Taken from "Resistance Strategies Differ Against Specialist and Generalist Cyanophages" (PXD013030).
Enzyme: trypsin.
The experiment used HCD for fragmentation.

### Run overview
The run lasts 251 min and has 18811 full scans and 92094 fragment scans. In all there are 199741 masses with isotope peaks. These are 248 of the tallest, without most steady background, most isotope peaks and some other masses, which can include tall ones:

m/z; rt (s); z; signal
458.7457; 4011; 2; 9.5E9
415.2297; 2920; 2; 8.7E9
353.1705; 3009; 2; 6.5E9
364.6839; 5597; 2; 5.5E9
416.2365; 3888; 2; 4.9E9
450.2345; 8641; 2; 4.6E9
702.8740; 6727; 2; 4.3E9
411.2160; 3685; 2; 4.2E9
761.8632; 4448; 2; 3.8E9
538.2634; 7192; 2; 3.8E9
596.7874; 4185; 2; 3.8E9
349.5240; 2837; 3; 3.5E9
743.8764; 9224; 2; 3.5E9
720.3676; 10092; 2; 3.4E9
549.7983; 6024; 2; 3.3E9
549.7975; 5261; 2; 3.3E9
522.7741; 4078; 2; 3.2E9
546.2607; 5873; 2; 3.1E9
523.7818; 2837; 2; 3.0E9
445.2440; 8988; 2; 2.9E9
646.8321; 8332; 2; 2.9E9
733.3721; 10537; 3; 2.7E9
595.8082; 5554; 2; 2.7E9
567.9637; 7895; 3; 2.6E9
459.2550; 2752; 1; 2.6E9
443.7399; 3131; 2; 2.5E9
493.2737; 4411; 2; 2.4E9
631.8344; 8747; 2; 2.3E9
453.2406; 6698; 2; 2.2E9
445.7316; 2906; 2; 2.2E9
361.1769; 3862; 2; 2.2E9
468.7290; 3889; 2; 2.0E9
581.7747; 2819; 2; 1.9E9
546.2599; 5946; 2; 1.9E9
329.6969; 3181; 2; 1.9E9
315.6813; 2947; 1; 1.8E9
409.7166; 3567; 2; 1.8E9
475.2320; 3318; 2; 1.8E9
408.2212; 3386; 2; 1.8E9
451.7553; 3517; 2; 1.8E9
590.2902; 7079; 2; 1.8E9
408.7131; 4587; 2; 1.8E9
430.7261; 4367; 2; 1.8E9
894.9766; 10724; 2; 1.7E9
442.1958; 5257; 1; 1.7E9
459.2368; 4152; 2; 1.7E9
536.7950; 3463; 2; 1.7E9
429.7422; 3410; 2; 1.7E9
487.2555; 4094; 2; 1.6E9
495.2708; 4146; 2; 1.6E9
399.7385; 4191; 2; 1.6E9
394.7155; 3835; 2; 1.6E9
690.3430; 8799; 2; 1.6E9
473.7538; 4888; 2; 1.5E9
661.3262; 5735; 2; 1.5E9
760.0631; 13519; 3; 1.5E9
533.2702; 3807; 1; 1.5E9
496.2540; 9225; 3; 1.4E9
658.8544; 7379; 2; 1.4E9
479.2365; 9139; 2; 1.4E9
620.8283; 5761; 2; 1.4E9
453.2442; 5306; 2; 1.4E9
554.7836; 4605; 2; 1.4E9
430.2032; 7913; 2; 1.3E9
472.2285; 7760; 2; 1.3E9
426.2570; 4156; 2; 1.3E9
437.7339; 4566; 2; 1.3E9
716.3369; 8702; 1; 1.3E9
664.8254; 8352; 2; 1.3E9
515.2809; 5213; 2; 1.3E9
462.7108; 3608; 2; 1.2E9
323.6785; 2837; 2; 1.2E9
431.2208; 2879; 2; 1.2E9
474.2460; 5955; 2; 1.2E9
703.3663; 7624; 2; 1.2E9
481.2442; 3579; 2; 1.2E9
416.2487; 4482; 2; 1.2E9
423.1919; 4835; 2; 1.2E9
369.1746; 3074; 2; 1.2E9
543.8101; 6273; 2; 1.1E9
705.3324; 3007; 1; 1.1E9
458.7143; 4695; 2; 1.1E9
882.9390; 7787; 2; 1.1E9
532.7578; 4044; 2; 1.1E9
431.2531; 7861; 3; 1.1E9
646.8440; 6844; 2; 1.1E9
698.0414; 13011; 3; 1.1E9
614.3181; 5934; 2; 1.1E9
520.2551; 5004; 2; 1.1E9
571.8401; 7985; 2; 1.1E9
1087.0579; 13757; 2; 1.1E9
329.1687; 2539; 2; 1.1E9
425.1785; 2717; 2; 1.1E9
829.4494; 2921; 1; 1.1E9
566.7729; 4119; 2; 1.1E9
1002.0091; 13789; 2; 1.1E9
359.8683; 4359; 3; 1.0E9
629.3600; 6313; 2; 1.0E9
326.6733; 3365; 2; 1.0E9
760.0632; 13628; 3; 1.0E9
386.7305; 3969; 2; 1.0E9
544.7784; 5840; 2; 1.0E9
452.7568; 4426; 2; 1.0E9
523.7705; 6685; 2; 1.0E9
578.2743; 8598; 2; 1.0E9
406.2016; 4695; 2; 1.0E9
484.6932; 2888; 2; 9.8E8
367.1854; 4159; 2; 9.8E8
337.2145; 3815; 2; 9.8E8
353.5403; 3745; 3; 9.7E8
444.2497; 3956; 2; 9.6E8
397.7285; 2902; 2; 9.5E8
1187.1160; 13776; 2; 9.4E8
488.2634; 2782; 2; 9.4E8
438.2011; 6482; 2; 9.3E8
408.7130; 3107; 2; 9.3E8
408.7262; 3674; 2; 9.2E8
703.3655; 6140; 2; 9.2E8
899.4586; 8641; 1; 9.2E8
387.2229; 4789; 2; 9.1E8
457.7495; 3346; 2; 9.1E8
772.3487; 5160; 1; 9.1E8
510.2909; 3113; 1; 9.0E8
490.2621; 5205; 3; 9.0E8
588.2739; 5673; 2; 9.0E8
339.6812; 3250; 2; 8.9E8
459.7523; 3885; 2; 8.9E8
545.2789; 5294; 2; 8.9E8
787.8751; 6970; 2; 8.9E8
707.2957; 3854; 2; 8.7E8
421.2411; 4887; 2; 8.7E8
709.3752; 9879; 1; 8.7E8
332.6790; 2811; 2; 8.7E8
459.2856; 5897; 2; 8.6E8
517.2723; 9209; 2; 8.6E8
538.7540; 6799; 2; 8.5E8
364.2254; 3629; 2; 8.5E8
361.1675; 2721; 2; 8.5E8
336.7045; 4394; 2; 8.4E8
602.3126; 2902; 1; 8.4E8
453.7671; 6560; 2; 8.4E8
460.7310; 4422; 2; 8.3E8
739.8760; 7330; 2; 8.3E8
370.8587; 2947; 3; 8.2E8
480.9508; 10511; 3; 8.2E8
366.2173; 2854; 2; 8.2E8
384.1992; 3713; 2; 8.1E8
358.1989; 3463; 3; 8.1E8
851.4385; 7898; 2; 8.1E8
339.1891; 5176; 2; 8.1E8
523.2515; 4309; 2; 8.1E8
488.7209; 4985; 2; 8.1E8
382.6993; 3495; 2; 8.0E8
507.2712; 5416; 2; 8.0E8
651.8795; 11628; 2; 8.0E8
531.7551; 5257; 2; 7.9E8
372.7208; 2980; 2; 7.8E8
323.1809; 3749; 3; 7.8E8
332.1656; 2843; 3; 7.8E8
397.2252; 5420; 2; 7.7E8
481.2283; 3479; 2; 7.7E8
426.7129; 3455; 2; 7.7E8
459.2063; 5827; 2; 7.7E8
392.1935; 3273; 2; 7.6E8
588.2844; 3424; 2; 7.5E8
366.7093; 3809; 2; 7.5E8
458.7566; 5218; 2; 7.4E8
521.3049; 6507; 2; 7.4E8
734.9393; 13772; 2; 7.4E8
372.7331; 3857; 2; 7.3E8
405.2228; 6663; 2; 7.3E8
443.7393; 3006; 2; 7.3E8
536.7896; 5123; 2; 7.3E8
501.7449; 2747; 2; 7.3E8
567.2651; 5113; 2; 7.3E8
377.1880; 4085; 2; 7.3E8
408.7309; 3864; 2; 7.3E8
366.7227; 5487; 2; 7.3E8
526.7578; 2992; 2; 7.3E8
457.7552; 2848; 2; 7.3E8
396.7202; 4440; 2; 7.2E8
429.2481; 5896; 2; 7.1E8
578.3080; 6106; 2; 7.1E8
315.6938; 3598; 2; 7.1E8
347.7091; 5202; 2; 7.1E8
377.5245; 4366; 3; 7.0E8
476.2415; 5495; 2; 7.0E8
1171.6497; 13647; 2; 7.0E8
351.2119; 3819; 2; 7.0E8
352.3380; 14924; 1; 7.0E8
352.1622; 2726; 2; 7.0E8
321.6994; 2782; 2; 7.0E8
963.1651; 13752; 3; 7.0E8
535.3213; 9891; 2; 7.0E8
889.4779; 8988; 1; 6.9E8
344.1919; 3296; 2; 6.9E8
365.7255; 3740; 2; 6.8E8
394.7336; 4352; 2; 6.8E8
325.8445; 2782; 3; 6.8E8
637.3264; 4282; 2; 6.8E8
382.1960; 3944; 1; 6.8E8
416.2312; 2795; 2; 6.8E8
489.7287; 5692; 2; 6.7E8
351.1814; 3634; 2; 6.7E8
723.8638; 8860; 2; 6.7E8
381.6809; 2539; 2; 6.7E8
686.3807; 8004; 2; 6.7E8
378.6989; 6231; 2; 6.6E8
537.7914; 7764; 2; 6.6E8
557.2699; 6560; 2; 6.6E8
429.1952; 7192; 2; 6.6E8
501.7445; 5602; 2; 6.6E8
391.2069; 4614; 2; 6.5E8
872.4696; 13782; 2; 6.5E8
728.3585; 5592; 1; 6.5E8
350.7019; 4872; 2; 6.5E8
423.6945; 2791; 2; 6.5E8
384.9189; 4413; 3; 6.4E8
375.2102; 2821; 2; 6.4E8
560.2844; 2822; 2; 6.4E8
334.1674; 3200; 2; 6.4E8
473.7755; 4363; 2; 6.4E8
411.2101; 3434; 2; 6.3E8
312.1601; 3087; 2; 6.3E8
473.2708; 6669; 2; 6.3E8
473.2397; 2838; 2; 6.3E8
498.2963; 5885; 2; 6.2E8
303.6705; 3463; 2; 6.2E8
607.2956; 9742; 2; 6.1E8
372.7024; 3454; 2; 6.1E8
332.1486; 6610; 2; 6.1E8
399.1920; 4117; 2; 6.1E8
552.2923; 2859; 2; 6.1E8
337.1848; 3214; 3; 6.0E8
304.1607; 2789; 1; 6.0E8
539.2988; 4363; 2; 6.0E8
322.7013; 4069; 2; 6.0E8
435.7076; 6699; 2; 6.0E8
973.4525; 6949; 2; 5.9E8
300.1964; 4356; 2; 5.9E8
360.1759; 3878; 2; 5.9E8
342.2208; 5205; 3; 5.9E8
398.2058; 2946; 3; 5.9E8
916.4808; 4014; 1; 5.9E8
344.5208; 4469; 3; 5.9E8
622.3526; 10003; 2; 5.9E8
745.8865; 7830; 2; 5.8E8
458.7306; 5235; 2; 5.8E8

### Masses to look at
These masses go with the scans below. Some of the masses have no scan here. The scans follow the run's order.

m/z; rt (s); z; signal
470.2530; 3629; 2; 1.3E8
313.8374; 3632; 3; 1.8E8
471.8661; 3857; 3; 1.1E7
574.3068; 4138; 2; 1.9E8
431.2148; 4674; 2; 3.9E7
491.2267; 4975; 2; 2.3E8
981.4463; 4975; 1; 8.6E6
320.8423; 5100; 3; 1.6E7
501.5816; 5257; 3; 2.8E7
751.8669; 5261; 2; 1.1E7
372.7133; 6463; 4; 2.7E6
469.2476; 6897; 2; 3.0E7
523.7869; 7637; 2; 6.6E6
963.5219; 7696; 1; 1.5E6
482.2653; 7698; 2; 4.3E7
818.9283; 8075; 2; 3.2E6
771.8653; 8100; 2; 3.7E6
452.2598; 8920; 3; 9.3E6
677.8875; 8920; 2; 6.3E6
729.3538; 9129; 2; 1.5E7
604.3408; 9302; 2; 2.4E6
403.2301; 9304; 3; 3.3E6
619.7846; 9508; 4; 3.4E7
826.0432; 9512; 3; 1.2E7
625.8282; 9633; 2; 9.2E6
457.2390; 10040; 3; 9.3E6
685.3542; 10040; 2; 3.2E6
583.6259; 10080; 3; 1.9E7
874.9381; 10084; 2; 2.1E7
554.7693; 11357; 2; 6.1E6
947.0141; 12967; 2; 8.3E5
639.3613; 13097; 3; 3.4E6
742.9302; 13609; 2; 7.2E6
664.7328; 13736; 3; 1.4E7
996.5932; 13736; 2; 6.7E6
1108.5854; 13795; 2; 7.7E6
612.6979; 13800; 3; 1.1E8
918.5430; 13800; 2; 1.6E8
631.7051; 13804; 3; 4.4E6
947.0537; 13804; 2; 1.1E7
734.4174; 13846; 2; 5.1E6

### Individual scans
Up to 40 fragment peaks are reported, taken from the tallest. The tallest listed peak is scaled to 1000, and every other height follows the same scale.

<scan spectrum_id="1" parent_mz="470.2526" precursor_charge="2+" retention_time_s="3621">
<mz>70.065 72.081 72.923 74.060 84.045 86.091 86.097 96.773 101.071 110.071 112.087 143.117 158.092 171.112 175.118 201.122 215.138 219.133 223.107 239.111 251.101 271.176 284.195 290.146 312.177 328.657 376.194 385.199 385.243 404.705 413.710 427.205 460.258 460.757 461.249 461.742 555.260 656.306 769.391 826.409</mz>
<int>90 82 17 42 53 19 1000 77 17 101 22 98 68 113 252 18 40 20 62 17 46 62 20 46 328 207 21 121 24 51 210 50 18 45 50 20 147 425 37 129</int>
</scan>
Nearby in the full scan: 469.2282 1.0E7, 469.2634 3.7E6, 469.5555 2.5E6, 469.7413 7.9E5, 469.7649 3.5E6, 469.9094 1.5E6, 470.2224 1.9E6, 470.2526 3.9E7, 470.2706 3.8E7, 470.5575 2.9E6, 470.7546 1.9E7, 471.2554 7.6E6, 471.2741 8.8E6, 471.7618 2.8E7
Marked peaks: 175.118 y1, 312.177 y2, 427.205 y3, 555.260 y4, 656.306 y5, 328.657 y5++, 769.391 y6, 385.199 y6++, 826.409 y7, 413.710 y7++, 171.112 b2, 284.195 b3, 385.243 b4, 158.092 y1-NH3, 376.194 y6-H2O++, 404.705 y7-H2O++, 143.117 a2, 461.249 p-H2O++, 461.742 p-NH3++, 215.138 internal-IT, 74.060 imm(T), 84.045 imm(Q-NH3), 86.097 imm(L/I), 101.071 imm(Q), 110.071 imm(H), 112.087 imm(R-NH3)
Assignment: LGITQDHR
Probability correct: 0.99

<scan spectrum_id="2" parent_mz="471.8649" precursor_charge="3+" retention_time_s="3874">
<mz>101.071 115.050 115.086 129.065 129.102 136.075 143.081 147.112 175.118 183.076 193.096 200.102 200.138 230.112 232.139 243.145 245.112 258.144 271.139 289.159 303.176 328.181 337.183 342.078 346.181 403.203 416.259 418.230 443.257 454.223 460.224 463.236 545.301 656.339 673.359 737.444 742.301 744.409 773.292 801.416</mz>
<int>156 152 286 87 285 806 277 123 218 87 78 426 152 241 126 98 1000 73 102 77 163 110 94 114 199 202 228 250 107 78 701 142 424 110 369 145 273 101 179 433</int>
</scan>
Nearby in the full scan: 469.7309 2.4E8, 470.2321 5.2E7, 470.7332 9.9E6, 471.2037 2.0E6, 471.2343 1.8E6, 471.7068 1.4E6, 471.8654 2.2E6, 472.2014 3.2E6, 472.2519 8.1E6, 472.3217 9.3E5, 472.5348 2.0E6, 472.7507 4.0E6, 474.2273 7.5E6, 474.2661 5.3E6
Marked peaks: 175.118 y1, 232.139 y2, 289.159 y3, 346.181 y4, 403.203 y5, 460.224 y6, 115.050 b1, 773.292 b11-H2O, 136.075 imm(Y)
Assignment: [Carbamidomethyl]-GGGGGYGGGGGYGGGGGR
Probability correct: 0.30

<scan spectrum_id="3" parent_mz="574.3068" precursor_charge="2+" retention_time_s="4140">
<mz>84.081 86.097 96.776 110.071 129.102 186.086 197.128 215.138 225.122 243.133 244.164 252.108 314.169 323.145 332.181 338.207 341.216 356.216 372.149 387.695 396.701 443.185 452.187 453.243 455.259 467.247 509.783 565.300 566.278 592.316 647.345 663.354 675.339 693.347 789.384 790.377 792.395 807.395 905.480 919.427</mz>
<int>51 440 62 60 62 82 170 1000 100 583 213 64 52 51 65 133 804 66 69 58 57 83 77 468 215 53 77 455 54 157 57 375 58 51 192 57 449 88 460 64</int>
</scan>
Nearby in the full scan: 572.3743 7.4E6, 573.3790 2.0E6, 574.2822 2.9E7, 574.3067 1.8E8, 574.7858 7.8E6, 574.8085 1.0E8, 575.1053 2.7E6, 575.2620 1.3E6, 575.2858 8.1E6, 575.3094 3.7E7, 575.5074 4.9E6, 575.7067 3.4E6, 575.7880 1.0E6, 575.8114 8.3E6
Marked peaks: 244.164 y2, 341.216 y3, 455.259 y4, 592.316 y5, 663.354 y6, 332.181 y6++, 792.395 y7, 396.701 y7++, 905.480 y8, 453.243 y8++, 509.783 y9++, 243.133 b2, 356.216 b3, 693.347 b6, 807.395 b7, 129.102 y1-H2O, 387.695 y7-H2O++, 225.122 b2-H2O, 338.207 b3-H2O, 467.247 b4-H2O, 675.339 b6-H2O, 789.384 b7-H2O, 215.138 a2, 565.300 p-H2O++, 252.108 internal-HN, 314.169 internal-LEA, 323.145 internal-AHN, 452.187 internal-EAHN, 84.081 imm(K-NH3), 86.097 imm(L/I), 110.071 imm(H)
Assignment: EILEAHNPPK
Probability correct: 0.99

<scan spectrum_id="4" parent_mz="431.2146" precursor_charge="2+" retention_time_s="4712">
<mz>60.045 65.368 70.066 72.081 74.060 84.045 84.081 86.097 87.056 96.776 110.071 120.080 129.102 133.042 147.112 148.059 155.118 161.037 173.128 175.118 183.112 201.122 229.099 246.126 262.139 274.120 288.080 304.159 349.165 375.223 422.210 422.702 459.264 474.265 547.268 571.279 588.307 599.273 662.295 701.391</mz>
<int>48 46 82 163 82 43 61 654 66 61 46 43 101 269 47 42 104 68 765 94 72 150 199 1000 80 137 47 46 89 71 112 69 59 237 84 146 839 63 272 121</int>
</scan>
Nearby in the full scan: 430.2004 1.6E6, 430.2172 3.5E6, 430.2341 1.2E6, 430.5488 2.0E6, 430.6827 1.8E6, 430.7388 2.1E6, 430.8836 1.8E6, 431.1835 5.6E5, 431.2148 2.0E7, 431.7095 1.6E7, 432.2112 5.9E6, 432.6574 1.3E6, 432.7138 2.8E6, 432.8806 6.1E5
Marked peaks: 148.059 y1, 304.159 y2, 474.265 y4, 588.307 y5, 701.391 y6, 274.120 b2, 571.279 y5-NH3, 133.042 a1, 246.126 a2, 422.210 p-H2O++, 422.702 p-NH3++, 84.045 imm(E-H2O), 86.097 imm(L/I), 87.056 imm(N)
Assignment: C[Carbamidomethyl]LNGLRE
Probability correct: 0.99

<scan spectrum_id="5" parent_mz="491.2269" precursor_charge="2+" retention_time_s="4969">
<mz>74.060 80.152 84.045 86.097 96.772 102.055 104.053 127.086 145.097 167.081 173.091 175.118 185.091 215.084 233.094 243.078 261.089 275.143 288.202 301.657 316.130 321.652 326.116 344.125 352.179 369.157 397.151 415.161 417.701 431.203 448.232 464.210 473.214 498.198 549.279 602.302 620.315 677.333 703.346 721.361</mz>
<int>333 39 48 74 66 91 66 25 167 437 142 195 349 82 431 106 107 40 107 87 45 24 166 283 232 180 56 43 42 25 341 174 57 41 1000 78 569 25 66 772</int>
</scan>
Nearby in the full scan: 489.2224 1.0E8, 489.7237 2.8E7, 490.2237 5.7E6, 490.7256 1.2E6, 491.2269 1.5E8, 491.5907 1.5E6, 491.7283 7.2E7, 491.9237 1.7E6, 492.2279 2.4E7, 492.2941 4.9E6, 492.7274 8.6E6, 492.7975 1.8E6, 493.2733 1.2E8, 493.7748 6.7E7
Marked peaks: 175.118 y1, 288.202 y2, 448.232 y3, 549.279 y4, 275.143 y4++, 620.315 y5, 721.361 y6, 261.089 b2, 431.203 y3-NH3, 602.302 y5-H2O, 301.657 y5-H2O++, 703.346 y6-H2O, 352.179 y6-H2O++, 417.701 y7-H2O++, 243.078 b2-H2O, 344.125 b3-H2O, 415.161 b4-H2O, 102.055 a1, 233.094 a2, 145.097 internal-TA-CO, 173.091 internal-TA, 74.060 imm(T), 84.045 imm(E-H2O), 86.097 imm(L/I), 104.053 imm(M)
Assignment: EMTATC[Carbamidomethyl]LR
Probability correct: 0.99

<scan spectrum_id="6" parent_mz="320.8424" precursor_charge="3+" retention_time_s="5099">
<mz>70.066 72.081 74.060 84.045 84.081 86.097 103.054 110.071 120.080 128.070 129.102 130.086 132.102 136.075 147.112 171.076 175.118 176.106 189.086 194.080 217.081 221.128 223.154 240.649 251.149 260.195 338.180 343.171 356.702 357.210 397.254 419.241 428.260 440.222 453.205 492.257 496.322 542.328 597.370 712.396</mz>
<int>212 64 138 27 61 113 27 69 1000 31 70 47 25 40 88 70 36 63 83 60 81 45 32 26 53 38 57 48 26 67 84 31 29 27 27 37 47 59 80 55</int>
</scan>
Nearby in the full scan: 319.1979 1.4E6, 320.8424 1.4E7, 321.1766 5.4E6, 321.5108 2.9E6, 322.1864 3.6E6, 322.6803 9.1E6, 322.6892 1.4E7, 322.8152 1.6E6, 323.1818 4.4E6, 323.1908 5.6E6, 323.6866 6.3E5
Marked peaks: 147.112 y1, 74.060 y1++, 260.195 y2, 397.254 y3, 496.322 y4, 597.370 y5, 712.396 y6, 356.702 y6++, 129.102 y1-H2O, 130.086 y1-NH3, 221.128 a2, 189.086 internal-TD-CO, 217.081 internal-TD, 223.154 internal-HI-CO, 251.149 internal-HI, 338.180 internal-TVH, 453.205 internal-DTVH, 72.081 imm(V), 84.081 imm(K-NH3), 86.097 imm(L/I), 110.071 imm(H), 120.080 imm(F)
Assignment: FTDTVHIK
Probability correct: 0.99

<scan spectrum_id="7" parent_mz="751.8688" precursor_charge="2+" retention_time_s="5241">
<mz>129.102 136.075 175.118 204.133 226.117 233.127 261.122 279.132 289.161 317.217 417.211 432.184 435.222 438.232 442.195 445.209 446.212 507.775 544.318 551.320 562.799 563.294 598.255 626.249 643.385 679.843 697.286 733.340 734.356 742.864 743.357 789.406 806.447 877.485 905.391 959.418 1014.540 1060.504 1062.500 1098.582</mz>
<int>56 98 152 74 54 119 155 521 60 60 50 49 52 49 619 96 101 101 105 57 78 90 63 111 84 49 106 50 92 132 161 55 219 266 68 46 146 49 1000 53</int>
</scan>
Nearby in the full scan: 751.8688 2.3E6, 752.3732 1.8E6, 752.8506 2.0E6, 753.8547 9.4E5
Marked peaks: 175.118 y1, 544.318 y4, 643.385 y5, 806.447 y6, 877.485 y7, 1014.540 y8, 507.775 y8++, 679.843 y11++, 626.249 b6, 697.286 b7, 959.418 b9, 563.294 y9-NH3++, 598.255 a6, 742.864 p-H2O++, 743.357 p-NH3++, 136.075 imm(Y)
Assignment: GSTDQHAYVQQLR
Probability correct: 0.99

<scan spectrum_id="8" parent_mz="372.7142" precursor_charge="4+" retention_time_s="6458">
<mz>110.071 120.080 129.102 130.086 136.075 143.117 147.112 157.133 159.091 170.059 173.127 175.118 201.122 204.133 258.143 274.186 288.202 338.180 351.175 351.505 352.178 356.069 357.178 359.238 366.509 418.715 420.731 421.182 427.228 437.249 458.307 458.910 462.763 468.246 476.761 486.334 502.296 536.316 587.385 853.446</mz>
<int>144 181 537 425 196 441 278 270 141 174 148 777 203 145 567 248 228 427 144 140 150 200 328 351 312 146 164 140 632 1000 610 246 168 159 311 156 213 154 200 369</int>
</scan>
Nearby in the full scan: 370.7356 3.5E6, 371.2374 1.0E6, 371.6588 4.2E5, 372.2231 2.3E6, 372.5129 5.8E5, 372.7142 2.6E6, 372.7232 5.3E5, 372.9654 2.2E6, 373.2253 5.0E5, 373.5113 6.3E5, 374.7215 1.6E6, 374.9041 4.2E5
Marked peaks: 175.118 y1, 338.180 y2, 437.249 y3, 536.316 y4, 853.446 b7, 427.228 b7++, 476.761 b8++, 418.715 b7-NH3++, 468.246 b8-NH3++, 136.075 imm(Y)
Assignment: KRPQDLDVVVYR
Probability correct: 0.90

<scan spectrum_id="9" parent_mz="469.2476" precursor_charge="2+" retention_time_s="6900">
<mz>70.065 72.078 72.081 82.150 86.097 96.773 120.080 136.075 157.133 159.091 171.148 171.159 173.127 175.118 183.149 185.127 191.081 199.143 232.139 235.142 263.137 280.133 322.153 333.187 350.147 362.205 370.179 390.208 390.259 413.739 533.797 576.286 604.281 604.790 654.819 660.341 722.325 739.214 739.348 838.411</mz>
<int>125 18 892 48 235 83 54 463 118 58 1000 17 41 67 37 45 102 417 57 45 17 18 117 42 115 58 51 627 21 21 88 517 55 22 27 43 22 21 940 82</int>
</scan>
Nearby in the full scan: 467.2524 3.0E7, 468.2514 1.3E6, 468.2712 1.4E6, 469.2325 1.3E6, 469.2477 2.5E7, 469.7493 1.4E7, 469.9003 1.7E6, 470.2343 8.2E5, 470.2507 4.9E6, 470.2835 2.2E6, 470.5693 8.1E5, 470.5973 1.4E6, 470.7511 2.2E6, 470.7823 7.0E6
Marked peaks: 175.118 y1, 232.139 y2, 333.187 y3, 390.208 y4, 576.286 y5, 739.348 y6, 370.179 y6++, 838.411 y7, 199.143 b2, 362.205 b3, 280.133 y5-NH3++, 722.325 y6-NH3, 171.148 a2, 235.142 internal-VY-CO, 263.137 internal-VY, 322.153 internal-YW-CO, 350.147 internal-YW, 72.081 imm(V), 136.075 imm(Y), 159.091 imm(W)
Assignment: VVYWGTGR
Probability correct: 0.99

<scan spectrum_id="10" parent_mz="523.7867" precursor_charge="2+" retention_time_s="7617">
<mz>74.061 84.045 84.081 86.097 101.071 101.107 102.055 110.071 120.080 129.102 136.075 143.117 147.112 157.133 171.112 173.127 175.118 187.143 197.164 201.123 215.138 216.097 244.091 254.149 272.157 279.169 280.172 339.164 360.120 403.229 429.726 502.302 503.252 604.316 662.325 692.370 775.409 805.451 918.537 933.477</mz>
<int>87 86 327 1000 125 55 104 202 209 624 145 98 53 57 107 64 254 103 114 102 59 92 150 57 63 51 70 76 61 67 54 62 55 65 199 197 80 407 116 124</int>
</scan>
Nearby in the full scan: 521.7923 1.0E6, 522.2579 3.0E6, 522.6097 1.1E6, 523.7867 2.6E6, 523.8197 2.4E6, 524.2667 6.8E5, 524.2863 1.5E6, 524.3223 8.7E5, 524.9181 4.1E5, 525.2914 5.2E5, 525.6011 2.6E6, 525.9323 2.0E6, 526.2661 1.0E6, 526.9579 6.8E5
Marked peaks: 175.118 y1, 403.229 y3, 662.325 y5, 775.409 y6, 933.477 y8, 171.112 b2, 272.157 b3, 429.726 y7-H2O++, 254.149 b3-H2O, 143.117 a2, 74.061 imm(T), 86.097 imm(L/I)
Assignment: IGTLC[Carbamidomethyl]VIDR
Probability correct: 0.50
Other candidates: LGTLC[Carbamidomethyl]VIDR (0.50)

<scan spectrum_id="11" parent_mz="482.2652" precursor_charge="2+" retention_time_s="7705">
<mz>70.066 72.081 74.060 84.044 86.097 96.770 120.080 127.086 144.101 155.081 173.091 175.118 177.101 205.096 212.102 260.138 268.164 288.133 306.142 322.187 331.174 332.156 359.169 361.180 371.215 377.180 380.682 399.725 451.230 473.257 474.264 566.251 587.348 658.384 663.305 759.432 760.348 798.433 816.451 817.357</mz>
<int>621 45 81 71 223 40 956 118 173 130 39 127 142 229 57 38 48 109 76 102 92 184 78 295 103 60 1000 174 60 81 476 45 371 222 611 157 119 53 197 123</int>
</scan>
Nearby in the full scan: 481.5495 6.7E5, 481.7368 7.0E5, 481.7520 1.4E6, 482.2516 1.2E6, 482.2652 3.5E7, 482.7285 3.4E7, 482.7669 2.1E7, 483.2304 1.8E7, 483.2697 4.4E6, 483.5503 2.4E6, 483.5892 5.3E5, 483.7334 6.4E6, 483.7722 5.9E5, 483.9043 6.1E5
Marked peaks: 175.118 y1, 361.180 y3, 474.264 y4, 587.348 y5, 658.384 y6, 759.432 y7, 816.451 y8, 205.096 b2, 306.142 b3, 377.180 b4, 371.215 y7-H2O++, 399.725 y8-H2O++, 288.133 b3-H2O, 359.169 b4-H2O, 177.101 a2, 473.257 p-H2O++, 155.081 internal-TA-H2O, 173.091 internal-TA, 74.060 imm(T), 84.044 imm(E-H2O), 86.097 imm(L/I), 120.080 imm(F)
Assignment: FGTAILGER
Probability correct: 0.99

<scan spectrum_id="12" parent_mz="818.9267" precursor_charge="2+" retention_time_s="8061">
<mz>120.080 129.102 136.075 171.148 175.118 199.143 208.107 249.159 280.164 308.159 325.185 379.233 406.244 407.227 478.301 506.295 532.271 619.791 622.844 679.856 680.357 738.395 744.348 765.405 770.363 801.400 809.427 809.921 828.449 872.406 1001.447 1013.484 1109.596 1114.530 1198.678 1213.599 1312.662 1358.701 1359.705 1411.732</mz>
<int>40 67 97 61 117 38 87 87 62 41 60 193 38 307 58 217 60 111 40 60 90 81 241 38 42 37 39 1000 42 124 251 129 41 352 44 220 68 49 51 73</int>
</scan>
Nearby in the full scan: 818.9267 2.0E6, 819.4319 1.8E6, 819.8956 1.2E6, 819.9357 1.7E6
Marked peaks: -
Assignment: no confident match

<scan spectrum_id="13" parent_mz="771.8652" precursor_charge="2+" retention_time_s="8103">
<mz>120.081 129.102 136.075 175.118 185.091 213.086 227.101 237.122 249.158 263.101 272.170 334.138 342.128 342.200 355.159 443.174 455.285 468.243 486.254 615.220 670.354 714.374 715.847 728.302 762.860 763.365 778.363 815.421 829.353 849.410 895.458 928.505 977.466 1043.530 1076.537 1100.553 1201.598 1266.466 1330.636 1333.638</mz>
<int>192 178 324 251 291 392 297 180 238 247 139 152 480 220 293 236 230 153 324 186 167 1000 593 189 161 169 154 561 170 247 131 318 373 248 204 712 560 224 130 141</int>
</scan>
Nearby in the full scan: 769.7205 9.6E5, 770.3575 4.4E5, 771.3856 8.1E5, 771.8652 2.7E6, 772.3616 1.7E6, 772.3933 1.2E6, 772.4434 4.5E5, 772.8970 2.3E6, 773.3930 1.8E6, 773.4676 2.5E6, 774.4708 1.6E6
Marked peaks: -
Assignment: unidentified

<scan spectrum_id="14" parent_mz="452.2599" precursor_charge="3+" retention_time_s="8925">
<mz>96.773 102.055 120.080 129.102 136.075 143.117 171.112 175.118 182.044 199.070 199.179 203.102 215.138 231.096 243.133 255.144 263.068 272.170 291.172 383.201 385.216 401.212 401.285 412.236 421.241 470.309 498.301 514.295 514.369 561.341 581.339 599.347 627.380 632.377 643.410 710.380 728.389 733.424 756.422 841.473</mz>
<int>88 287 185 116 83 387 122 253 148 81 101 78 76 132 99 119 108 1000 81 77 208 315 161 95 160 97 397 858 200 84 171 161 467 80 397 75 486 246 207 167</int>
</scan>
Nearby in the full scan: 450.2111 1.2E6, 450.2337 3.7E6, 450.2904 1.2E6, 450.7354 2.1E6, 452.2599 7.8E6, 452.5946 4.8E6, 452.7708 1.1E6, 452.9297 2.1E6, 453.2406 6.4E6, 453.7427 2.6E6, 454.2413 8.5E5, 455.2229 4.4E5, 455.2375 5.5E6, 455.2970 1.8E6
Marked peaks: 175.118 y1, 272.170 y2, 401.212 y3, 514.295 y4, 627.380 y5, 756.422 y6, 385.216 b5, 498.301 b6, 599.347 b7, 728.389 b8, 841.473 b9, 421.241 b9++, 255.144 y2-NH3, 383.201 y3-H2O, 120.080 b3-H2O++, 581.339 b7-H2O, 291.172 b7-H2O++, 710.380 b8-H2O, 412.236 b9-H2O++, 470.309 a6, 143.117 internal-GI-CO, 171.112 internal-GI, 203.102 internal-TE-CO, 215.138 internal-IT, 231.096 internal-TE, 243.133 internal-EL, 102.055 imm(E)
Assignment: K[Methyl]GGAGITELLEPR
Probability correct: 0.90

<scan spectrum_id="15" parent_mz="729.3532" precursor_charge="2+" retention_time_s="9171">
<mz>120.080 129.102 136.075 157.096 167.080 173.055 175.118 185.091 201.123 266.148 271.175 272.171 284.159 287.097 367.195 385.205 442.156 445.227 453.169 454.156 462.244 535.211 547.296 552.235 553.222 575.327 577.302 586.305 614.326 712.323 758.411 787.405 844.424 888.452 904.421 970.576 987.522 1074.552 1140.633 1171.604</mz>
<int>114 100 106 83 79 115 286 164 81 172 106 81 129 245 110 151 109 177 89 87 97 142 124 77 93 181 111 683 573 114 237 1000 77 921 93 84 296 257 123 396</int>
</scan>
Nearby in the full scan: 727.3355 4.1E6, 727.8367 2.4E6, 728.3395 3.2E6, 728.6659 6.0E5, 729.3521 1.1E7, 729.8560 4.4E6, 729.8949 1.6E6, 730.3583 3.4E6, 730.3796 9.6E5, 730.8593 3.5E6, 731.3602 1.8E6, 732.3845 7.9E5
Marked peaks: -
Assignment: unknown

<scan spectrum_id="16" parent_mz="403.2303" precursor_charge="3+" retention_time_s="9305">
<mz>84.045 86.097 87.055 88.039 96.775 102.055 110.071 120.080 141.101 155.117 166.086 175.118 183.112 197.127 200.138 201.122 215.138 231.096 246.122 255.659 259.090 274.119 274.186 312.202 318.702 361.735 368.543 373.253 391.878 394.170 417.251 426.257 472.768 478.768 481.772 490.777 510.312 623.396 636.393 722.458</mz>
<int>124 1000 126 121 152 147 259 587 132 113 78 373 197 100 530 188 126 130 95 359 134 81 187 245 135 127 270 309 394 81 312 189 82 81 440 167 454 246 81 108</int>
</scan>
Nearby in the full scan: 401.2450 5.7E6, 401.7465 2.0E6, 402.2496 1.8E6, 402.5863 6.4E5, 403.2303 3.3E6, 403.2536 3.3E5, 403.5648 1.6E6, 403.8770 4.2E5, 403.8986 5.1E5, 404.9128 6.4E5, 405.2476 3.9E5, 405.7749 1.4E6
Marked peaks: 175.118 y1, 274.186 y2, 373.253 y3, 510.312 y4, 255.659 y4++, 623.396 y5, 312.202 y5++, 722.458 y6, 361.735 y6++, 426.257 y7++, 490.777 y8++, 417.251 y7-H2O++, 481.772 y8-H2O++, 87.055 a1, 200.138 a2, 231.096 internal-EE-CO, 259.090 internal-EE, 84.045 imm(E-H2O), 86.097 imm(L/I), 102.055 imm(E), 110.071 imm(H)
Assignment: NLEEVLHVVR
Probability correct: 0.99

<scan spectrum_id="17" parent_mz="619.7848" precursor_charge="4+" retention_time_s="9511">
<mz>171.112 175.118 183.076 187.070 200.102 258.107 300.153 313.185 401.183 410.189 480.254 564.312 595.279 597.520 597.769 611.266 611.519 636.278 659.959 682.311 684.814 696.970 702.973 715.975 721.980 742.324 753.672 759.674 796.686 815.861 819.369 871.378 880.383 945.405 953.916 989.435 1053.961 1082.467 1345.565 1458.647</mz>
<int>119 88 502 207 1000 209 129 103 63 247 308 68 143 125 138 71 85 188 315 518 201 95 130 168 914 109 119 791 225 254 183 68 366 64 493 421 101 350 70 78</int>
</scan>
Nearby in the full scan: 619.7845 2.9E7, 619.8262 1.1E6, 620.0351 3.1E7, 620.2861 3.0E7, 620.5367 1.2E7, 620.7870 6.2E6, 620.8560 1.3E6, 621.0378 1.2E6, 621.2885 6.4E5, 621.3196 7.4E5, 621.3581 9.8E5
Marked peaks: 175.118 y1, 480.254 y4, 595.279 y5, 682.311 y6, 819.369 y7, 410.189 y7++, 684.814 y11++, 742.324 y12++, 815.861 y13++, 880.383 y14++, 953.916 y15++, 636.278 y15+++, 989.435 y16++, 659.959 y16+++, 1053.961 y17++, 702.973 y17+++, 1082.467 y18++, 721.980 y18+++, 759.674 y19+++, 200.102 b2, 313.185 b3, 401.183 y7-H2O++, 871.378 y14-H2O++, 945.405 y15-NH3++, 183.076 b2-NH3, 171.112 internal-LG, 187.070 internal-GE, 258.107 internal-GEA, 300.153 internal-LGE
Assignment: AQLGEAFEFDRETYHSDGTFR
Probability correct: 0.99

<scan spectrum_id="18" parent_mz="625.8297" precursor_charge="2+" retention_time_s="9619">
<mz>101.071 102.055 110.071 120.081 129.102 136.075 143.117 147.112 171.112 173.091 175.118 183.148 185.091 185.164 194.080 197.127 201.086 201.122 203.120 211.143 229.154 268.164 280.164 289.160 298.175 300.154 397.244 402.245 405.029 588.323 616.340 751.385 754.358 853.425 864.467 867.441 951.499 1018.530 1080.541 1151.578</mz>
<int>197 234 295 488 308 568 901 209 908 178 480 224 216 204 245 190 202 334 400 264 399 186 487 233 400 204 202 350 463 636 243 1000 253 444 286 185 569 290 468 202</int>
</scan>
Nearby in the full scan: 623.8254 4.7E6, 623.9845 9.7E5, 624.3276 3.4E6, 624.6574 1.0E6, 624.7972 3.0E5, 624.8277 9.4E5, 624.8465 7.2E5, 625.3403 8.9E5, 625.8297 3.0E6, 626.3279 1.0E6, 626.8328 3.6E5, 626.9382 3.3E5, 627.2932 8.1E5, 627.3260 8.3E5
Marked peaks: -
Assignment: no peptide assigned

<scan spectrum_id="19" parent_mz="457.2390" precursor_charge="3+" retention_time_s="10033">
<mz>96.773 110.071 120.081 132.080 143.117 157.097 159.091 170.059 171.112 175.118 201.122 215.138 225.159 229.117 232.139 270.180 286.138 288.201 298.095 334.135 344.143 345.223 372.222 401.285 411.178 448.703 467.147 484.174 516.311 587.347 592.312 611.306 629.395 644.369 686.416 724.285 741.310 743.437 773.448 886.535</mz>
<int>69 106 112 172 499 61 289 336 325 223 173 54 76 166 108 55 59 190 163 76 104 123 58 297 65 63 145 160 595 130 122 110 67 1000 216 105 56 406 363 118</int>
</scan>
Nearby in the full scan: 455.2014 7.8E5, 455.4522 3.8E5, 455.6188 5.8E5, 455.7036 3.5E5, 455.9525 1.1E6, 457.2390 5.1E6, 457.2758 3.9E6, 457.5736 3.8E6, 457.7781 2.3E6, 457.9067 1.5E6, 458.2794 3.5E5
Marked peaks: 175.118 y1, 288.201 y2, 401.285 y3, 516.311 y4, 629.395 y5, 686.416 y6, 773.448 y7, 886.535 y8, 592.312 y10++, 484.174 b3, 741.310 b6, 286.138 internal-GLD, 411.178 internal-C[Carbamidomethyl]HI, 110.071 imm(H), 159.091 imm(W)
Assignment: WC[Carbamidomethyl]HISGLDLIR
Probability correct: 0.99

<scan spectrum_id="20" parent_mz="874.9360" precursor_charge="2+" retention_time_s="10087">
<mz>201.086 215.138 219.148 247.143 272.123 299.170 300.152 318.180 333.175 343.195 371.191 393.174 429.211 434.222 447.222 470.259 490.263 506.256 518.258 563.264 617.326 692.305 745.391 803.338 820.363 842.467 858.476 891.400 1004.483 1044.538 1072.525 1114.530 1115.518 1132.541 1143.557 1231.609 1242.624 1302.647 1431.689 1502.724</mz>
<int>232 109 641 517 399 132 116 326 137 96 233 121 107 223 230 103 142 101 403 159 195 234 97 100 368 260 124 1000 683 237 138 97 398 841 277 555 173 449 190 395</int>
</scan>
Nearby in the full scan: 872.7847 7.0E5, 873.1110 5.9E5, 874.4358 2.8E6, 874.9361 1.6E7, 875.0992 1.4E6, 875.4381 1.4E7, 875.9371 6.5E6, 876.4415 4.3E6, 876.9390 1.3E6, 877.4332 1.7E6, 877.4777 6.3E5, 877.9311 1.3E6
Marked peaks: 333.175 y3, 434.222 y4, 563.264 y5, 692.305 y6, 820.363 y7, 891.400 y8, 1004.483 y9, 1132.541 y10, 1231.609 y11, 1302.647 y12, 1431.689 y13, 1502.724 y14, 247.143 b2, 318.180 b3, 447.222 b4, 518.258 b5, 617.326 b6, 745.391 b7, 803.338 y7-NH3, 1114.530 y10-H2O, 1115.518 y10-NH3, 429.211 b4-H2O, 219.148 a2, 490.263 a5, 201.086 internal-AE, 272.123 internal-AEA, 299.170 internal-AVQ, 300.152 internal-VAE, 371.191 internal-VAEA
Assignment: FVAEAVQLAQEETGEK
Probability correct: 0.99

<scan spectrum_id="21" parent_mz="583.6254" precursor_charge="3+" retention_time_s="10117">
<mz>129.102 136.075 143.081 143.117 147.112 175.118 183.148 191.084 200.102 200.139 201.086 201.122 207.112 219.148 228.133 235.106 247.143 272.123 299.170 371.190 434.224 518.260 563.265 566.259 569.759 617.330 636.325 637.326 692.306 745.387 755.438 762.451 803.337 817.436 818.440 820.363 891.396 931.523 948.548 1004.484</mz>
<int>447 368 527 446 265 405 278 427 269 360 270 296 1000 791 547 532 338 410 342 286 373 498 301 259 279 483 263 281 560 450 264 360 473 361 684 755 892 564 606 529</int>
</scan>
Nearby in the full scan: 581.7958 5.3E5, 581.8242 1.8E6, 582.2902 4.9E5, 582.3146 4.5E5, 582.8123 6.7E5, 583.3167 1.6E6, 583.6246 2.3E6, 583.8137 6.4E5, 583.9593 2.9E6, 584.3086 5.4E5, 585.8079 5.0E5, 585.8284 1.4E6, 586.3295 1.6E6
Same neutral mass as scan 20, at another charge and at about the same time. Shared peaks include that scan's b6, b7, y4, y5, y6, y7, y8 and y9.
Marked peaks: 147.112 y1, 434.224 y4, 563.265 y5, 692.306 y6, 820.363 y7, 891.396 y8, 1004.484 y9, 247.143 b2, 518.260 b5, 617.330 b6, 745.387 b7, 129.102 y1-H2O, 803.337 y7-NH3, 219.148 a2, 272.123 internal-AEA, 299.170 internal-AVQ, 371.190 internal-VAEA
Assignment: FVAEAVQLAQEETGEK
Probability correct: 0.99

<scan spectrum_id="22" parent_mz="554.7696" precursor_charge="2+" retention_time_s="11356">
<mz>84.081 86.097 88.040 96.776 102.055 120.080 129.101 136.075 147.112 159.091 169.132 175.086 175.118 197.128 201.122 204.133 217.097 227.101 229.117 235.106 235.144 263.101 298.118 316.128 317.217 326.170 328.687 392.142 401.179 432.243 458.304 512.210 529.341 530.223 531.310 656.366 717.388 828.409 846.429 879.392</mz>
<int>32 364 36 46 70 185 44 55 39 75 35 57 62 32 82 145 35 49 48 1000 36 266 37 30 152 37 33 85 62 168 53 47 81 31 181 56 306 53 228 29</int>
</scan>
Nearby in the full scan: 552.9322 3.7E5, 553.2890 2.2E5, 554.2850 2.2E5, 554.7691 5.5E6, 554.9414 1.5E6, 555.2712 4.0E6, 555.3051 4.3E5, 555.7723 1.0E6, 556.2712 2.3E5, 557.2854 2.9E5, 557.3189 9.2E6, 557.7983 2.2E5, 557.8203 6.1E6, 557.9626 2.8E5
Marked peaks: 147.112 y1, 204.133 y2, 317.217 y3, 432.243 y4, 531.310 y5, 717.388 y6, 846.429 y7, 263.101 b2, 392.142 b3, 129.101 y1-H2O, 88.040 a1, 235.106 a2, 201.122 internal-DI-CO, 229.117 internal-DI, 298.118 internal-EW-H2O, 316.128 internal-EW, 401.179 internal-WVD, 530.223 internal-EWVD, 84.081 imm(K-NH3), 86.097 imm(L/I), 102.055 imm(E), 120.080 imm(F), 159.091 imm(W)
Assignment: DFEWVDIGK
Probability correct: 0.99

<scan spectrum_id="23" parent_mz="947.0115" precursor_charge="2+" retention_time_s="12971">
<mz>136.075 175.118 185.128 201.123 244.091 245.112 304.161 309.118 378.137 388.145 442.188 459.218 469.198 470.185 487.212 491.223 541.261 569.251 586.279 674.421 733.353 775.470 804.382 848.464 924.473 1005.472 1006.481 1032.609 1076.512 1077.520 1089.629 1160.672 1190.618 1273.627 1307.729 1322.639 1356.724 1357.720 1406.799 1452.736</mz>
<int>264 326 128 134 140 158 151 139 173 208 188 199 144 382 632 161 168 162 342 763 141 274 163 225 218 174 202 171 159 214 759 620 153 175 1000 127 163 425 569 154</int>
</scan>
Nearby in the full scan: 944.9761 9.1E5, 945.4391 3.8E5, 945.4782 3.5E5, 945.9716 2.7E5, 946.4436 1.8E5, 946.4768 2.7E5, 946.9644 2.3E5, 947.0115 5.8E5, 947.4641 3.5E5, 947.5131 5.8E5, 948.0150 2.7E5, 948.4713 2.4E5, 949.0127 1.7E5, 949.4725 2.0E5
Marked peaks: 674.421 y6, 775.470 y7, 1032.609 y10, 1089.629 y11, 1160.672 y12, 1307.729 y13, 1406.799 y14, 388.145 b4, 487.212 b5, 586.279 b6, 733.353 b7, 804.382 b8, 1005.472 b11, 469.198 b5-H2O, 470.185 b5-NH3, 569.251 b6-NH3, 459.218 a5, 244.091 internal-EN, 1006.481 b11 iso1
Assignment: SGENVVFAGSGITPGLLFK
Probability correct: 0.99

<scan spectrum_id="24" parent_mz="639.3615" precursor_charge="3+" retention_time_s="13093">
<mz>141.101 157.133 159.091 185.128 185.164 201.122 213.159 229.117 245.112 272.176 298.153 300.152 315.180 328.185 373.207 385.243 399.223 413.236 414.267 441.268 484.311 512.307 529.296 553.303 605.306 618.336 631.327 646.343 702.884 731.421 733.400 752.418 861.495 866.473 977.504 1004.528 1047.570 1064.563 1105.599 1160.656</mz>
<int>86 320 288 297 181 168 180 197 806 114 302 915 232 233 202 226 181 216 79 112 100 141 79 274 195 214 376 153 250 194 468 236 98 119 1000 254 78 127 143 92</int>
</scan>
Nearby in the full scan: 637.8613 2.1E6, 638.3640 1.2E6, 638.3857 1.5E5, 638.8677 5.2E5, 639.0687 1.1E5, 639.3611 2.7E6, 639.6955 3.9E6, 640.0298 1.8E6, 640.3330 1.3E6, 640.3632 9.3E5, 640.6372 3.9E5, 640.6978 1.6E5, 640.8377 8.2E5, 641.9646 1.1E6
Marked peaks: 245.112 y2, 373.207 y3, 529.296 y5, 977.504 y9, 1105.599 y10, 553.303 y10++, 646.343 y11++, 702.884 y12++, 752.418 y13++, 866.473 y15++, 185.128 b2, 300.152 b3, 413.236 b4, 512.307 b5, 157.133 a2, 385.243 a4, 484.311 a5, 185.164 internal-LV-CO, 201.122 internal-DL-CO, 213.159 internal-LV, 229.117 internal-DL, 315.180 internal-WK, 328.185 internal-DLV, 399.223 internal-ADLV, 441.268 internal-DLVL, 605.306 internal-PGFFGV, 159.091 imm(W)
Assignment: LADLVLWKPGFFGVKPE
Probability correct: 0.99

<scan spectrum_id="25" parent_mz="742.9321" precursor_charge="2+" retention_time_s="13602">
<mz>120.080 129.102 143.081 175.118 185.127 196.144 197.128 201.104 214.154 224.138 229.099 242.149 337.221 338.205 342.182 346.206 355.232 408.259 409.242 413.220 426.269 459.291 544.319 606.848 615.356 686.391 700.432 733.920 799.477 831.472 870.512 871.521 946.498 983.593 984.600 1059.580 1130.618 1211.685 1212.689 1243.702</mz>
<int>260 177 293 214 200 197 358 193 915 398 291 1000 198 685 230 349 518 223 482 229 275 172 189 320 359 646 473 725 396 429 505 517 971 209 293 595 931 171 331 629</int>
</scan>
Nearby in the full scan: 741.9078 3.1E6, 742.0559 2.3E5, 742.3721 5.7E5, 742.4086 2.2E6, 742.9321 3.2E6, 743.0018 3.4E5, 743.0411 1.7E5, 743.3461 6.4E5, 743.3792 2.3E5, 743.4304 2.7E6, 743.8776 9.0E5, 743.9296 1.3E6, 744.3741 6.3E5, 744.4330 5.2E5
Marked peaks: 346.206 y4, 459.291 y5, 700.432 y8, 831.472 y9, 946.498 y10, 1059.580 y11, 1130.618 y12, 1243.702 y13, 242.149 b2, 355.232 b3, 426.269 b4, 129.102 y1-H2O, 224.138 b2-H2O, 337.221 b3-H2O, 338.205 b3-NH3, 408.259 b4-H2O, 409.242 b4-NH3, 214.154 a2, 733.920 p-H2O++, 185.127 internal-IA
Assignment: QLIALDMGALIAGAK
Probability correct: 0.90

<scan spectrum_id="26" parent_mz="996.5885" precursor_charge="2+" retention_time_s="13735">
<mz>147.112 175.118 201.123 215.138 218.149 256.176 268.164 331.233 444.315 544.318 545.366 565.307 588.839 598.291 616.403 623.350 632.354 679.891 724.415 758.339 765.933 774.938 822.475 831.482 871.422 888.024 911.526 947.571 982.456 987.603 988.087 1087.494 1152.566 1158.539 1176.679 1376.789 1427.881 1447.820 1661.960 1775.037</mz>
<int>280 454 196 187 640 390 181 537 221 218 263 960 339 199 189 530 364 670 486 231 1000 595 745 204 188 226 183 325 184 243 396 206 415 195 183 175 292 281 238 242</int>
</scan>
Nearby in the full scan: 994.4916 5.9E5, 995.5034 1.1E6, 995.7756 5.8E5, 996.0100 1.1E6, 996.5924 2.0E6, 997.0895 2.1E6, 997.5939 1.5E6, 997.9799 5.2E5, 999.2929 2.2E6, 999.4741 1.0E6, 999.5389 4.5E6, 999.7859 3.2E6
Marked peaks: 147.112 y1, 218.149 y2, 331.233 y3, 444.315 y4, 545.366 y5, 616.403 y6, 1427.881 y15, 256.176 b2, 565.307 b5, 947.571 b9, 1176.679 b12, 588.839 b12++, 632.354 b13++, 1376.789 b14, 1447.820 b15, 724.415 b15++, 774.938 b16++, 1661.960 b17, 831.482 b17++, 1775.037 b18, 888.024 b18++, 201.123 y2-NH3, 544.318 b11-H2O++, 623.350 b13-H2O++, 679.891 b14-H2O++, 765.933 b16-H2O++, 822.475 b17-H2O++, 988.087 p-NH3++, 215.138 internal-TL
Assignment: RVPPDVLAVTGASLATLLAK
Probability correct: 0.99

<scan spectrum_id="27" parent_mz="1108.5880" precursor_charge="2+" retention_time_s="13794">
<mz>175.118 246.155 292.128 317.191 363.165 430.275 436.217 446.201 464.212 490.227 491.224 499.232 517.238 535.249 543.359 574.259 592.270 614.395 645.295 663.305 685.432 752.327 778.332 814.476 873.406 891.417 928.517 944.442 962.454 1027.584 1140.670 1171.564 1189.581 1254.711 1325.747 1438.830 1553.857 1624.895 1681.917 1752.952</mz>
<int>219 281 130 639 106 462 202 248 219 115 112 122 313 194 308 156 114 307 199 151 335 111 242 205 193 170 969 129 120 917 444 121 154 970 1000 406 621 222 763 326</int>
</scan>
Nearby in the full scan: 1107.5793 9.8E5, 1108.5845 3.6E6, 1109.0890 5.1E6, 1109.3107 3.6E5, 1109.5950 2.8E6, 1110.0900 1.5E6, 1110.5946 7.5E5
Marked peaks: 175.118 y1, 246.155 y2, 317.191 y3, 430.275 y4, 543.359 y5, 614.395 y6, 685.432 y7, 814.476 y8, 928.517 y9, 1027.584 y10, 1140.670 y11, 1254.711 y12, 1325.747 y13, 1438.830 y14, 1553.857 y15, 1624.895 y16, 1681.917 y17, 1752.952 y18, 464.212 b5, 535.249 b6, 592.270 b7, 663.305 b8, 778.332 b9, 891.417 b10, 962.454 b11, 1189.581 b13, 446.201 b5-H2O, 517.238 b6-H2O, 574.259 b7-H2O, 645.295 b8-H2O, 873.406 b10-H2O, 944.442 b11-H2O, 1171.564 b13-H2O, 436.217 a5, 292.128 internal-SGF, 363.165 internal-SGFA
Assignment: ATSGFAGADLANLVNEAALLAAR
Probability correct: 0.99

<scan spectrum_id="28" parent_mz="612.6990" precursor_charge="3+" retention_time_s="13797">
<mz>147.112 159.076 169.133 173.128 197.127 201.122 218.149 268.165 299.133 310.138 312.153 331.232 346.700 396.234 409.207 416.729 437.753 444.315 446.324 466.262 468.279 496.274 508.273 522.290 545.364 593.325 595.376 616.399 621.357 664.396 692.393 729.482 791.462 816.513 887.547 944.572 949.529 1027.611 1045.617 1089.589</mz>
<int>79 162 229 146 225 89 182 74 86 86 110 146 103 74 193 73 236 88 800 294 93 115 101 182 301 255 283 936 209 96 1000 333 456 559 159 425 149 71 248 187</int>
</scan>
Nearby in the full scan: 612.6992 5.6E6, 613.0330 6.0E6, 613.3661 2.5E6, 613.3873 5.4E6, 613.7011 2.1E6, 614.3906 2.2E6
Compared with scan 26, this peptide measures about 156.09 Da lighter. Shared peaks include scan 26's y1, y2, y3, y4, y5 and y6.
Marked peaks: 147.112 y1, 218.149 y2, 331.232 y3, 444.315 y4, 545.364 y5, 616.399 y6, 729.482 y7, 816.513 y8, 887.547 y9, 944.572 y10, 1045.617 y11, 197.127 b2, 409.207 b4, 508.273 b5, 621.357 b6, 692.393 b7, 791.462 b8, 949.529 b10, 201.122 y2-NH3, 1027.611 y11-H2O, 1089.589 b12-H2O, 169.133 a2, 664.396 a7, 159.076 internal-TG, 310.138 internal-PPD, 312.153 internal-PDV, 496.274 internal-PDVLA, 522.290 internal-PPDVL, 593.325 internal-PPDVLA
Assignment: VPPDVLAVTGASLATLLAK
Probability correct: 0.98

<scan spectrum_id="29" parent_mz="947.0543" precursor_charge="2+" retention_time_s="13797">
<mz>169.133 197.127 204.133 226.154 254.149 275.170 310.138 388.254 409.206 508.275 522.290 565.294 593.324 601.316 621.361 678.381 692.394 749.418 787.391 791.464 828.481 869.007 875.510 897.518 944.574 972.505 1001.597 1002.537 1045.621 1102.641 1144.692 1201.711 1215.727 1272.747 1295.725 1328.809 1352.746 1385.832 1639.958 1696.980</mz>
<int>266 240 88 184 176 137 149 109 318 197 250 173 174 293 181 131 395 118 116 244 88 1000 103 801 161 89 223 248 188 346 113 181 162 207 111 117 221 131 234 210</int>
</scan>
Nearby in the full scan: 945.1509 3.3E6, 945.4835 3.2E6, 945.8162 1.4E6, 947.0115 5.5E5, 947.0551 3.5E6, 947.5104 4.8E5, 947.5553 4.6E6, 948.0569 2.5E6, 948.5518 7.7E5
Marked peaks: -
Assignment: no peptide assigned

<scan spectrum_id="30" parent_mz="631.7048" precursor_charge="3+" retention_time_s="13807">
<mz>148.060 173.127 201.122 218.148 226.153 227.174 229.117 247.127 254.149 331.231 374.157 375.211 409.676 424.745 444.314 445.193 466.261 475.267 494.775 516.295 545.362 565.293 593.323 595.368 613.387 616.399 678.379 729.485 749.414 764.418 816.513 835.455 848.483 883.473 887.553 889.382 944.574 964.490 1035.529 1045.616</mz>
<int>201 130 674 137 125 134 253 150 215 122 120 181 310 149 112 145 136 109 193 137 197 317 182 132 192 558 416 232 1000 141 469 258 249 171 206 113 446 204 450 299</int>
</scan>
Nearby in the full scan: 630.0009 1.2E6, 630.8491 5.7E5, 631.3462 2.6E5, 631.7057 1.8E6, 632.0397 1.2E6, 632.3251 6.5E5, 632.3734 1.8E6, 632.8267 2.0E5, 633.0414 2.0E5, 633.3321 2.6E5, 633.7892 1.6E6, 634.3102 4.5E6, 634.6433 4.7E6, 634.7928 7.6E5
Relative to scan 28, this peptide measures about 57.02 Da heavier. Shared peaks include scan 28's y4, y5, y6, y7, y8, y9, y10 and y11. Moved by the same mass: scan 28's b2 to 254.149, b5 to 565.293, b6 to 678.379, b7 to 749.414, b8 to 848.483.
Marked peaks: 218.148 y2, 331.231 y3, 444.314 y4, 545.362 y5, 616.399 y6, 729.485 y7, 816.513 y8, 887.553 y9, 944.574 y10, 1045.616 y11, 254.149 b2, 565.293 b5, 678.379 b6, 749.414 b7, 848.483 b8, 201.122 y2-NH3, 226.153 a2, 227.174 internal-LL, 593.323 internal-PPDVLA
Assignment: [Carbamidomethyl]-VPPDVLAVTGASLATLLAK
Probability correct: 0.65

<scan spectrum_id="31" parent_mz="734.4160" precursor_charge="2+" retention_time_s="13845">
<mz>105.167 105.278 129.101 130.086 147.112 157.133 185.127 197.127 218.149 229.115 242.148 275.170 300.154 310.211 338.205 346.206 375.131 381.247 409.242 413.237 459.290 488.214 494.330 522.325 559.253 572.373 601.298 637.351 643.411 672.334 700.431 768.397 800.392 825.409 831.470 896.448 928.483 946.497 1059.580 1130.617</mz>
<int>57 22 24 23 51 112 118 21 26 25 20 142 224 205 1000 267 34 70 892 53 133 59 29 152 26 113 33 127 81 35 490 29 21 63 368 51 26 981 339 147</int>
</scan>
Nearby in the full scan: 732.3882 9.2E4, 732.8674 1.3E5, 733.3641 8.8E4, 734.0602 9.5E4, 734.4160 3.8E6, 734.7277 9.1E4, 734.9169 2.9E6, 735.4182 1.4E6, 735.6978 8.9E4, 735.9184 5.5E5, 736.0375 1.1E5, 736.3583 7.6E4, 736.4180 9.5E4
Compared with scan 25, the neutral mass is about 17.03 Da lighter. Recurring here: scan 25's y4, y5, y8, y9, y10, y11 and y12. Shifted by that mass: that scan's b3 to 338.205, b4 to 409.242.
Marked peaks: 147.112 y1, 218.149 y2, 275.170 y3, 346.206 y4, 459.290 y5, 572.373 y6, 643.411 y7, 700.431 y8, 831.470 y9, 946.497 y10, 1059.580 y11, 1130.617 y12, 338.205 b3, 409.242 b4, 522.325 b5, 637.351 b6, 768.397 b7, 825.409 b8, 896.448 b9, 129.101 y1-H2O, 130.086 y1-NH3, 928.483 y10-H2O, 197.127 a2, 310.211 a3, 381.247 a4, 494.330 a5, 157.133 internal-IA-CO, 185.127 internal-IA, 229.115 internal-LD, 242.148 internal-GAL, 300.154 internal-ALD, 375.131 internal-DMGA, 413.237 internal-IALD
Assignment: [Gln->pyro-Glu]-QLIALDMGALIAGAK
Probability correct: 0.99

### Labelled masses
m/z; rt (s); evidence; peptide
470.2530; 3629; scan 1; LGITQDHR
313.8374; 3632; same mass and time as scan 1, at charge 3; LGITQDHR
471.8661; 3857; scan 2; [Carbamidomethyl]-GGGGGYGGGGGYGGGGGR (only a guess)
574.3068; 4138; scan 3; EILEAHNPPK
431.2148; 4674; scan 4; C[Carbamidomethyl]LNGLRE
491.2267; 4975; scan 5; EMTATC[Carbamidomethyl]LR
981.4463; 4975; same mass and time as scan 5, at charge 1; EMTATC[Carbamidomethyl]LR
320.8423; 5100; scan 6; FTDTVHIK
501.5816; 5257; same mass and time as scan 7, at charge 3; GSTDQHAYVQQLR
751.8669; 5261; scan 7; GSTDQHAYVQQLR
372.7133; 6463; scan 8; KRPQDLDVVVYR
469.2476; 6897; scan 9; VVYWGTGR
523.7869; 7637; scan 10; IGTLC[Carbamidomethyl]VIDR (I or L uncertain)
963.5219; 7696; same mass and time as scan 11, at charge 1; FGTAILGER
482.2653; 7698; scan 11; FGTAILGER
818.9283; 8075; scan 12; unlabelled
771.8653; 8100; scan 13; unlabelled
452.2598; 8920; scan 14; K[Methyl]GGAGITELLEPR
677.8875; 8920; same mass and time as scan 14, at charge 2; K[Methyl]GGAGITELLEPR
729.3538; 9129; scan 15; unlabelled
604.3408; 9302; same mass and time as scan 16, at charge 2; NLEEVLHVVR
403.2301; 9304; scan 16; NLEEVLHVVR
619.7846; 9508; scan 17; AQLGEAFEFDRETYHSDGTFR
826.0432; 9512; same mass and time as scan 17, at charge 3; AQLGEAFEFDRETYHSDGTFR
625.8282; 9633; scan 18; unlabelled
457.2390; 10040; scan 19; WC[Carbamidomethyl]HISGLDLIR
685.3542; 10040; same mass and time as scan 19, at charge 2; WC[Carbamidomethyl]HISGLDLIR
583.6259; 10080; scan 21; FVAEAVQLAQEETGEK
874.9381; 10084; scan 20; FVAEAVQLAQEETGEK
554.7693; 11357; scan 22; DFEWVDIGK
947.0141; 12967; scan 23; SGENVVFAGSGITPGLLFK
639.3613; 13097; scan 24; LADLVLWKPGFFGVKPE
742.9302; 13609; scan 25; QLIALDMGALIAGAK
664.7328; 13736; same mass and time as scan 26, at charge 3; RVPPDVLAVTGASLATLLAK
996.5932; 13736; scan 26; RVPPDVLAVTGASLATLLAK
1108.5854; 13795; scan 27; ATSGFAGADLANLVNEAALLAAR
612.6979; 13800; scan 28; VPPDVLAVTGASLATLLAK
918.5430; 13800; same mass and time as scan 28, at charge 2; VPPDVLAVTGASLATLLAK
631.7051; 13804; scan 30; [Carbamidomethyl]-VPPDVLAVTGASLATLLAK (uncertain)
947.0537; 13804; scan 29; unlabelled
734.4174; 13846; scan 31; [Gln->pyro-Glu]-QLIALDMGALIAGAK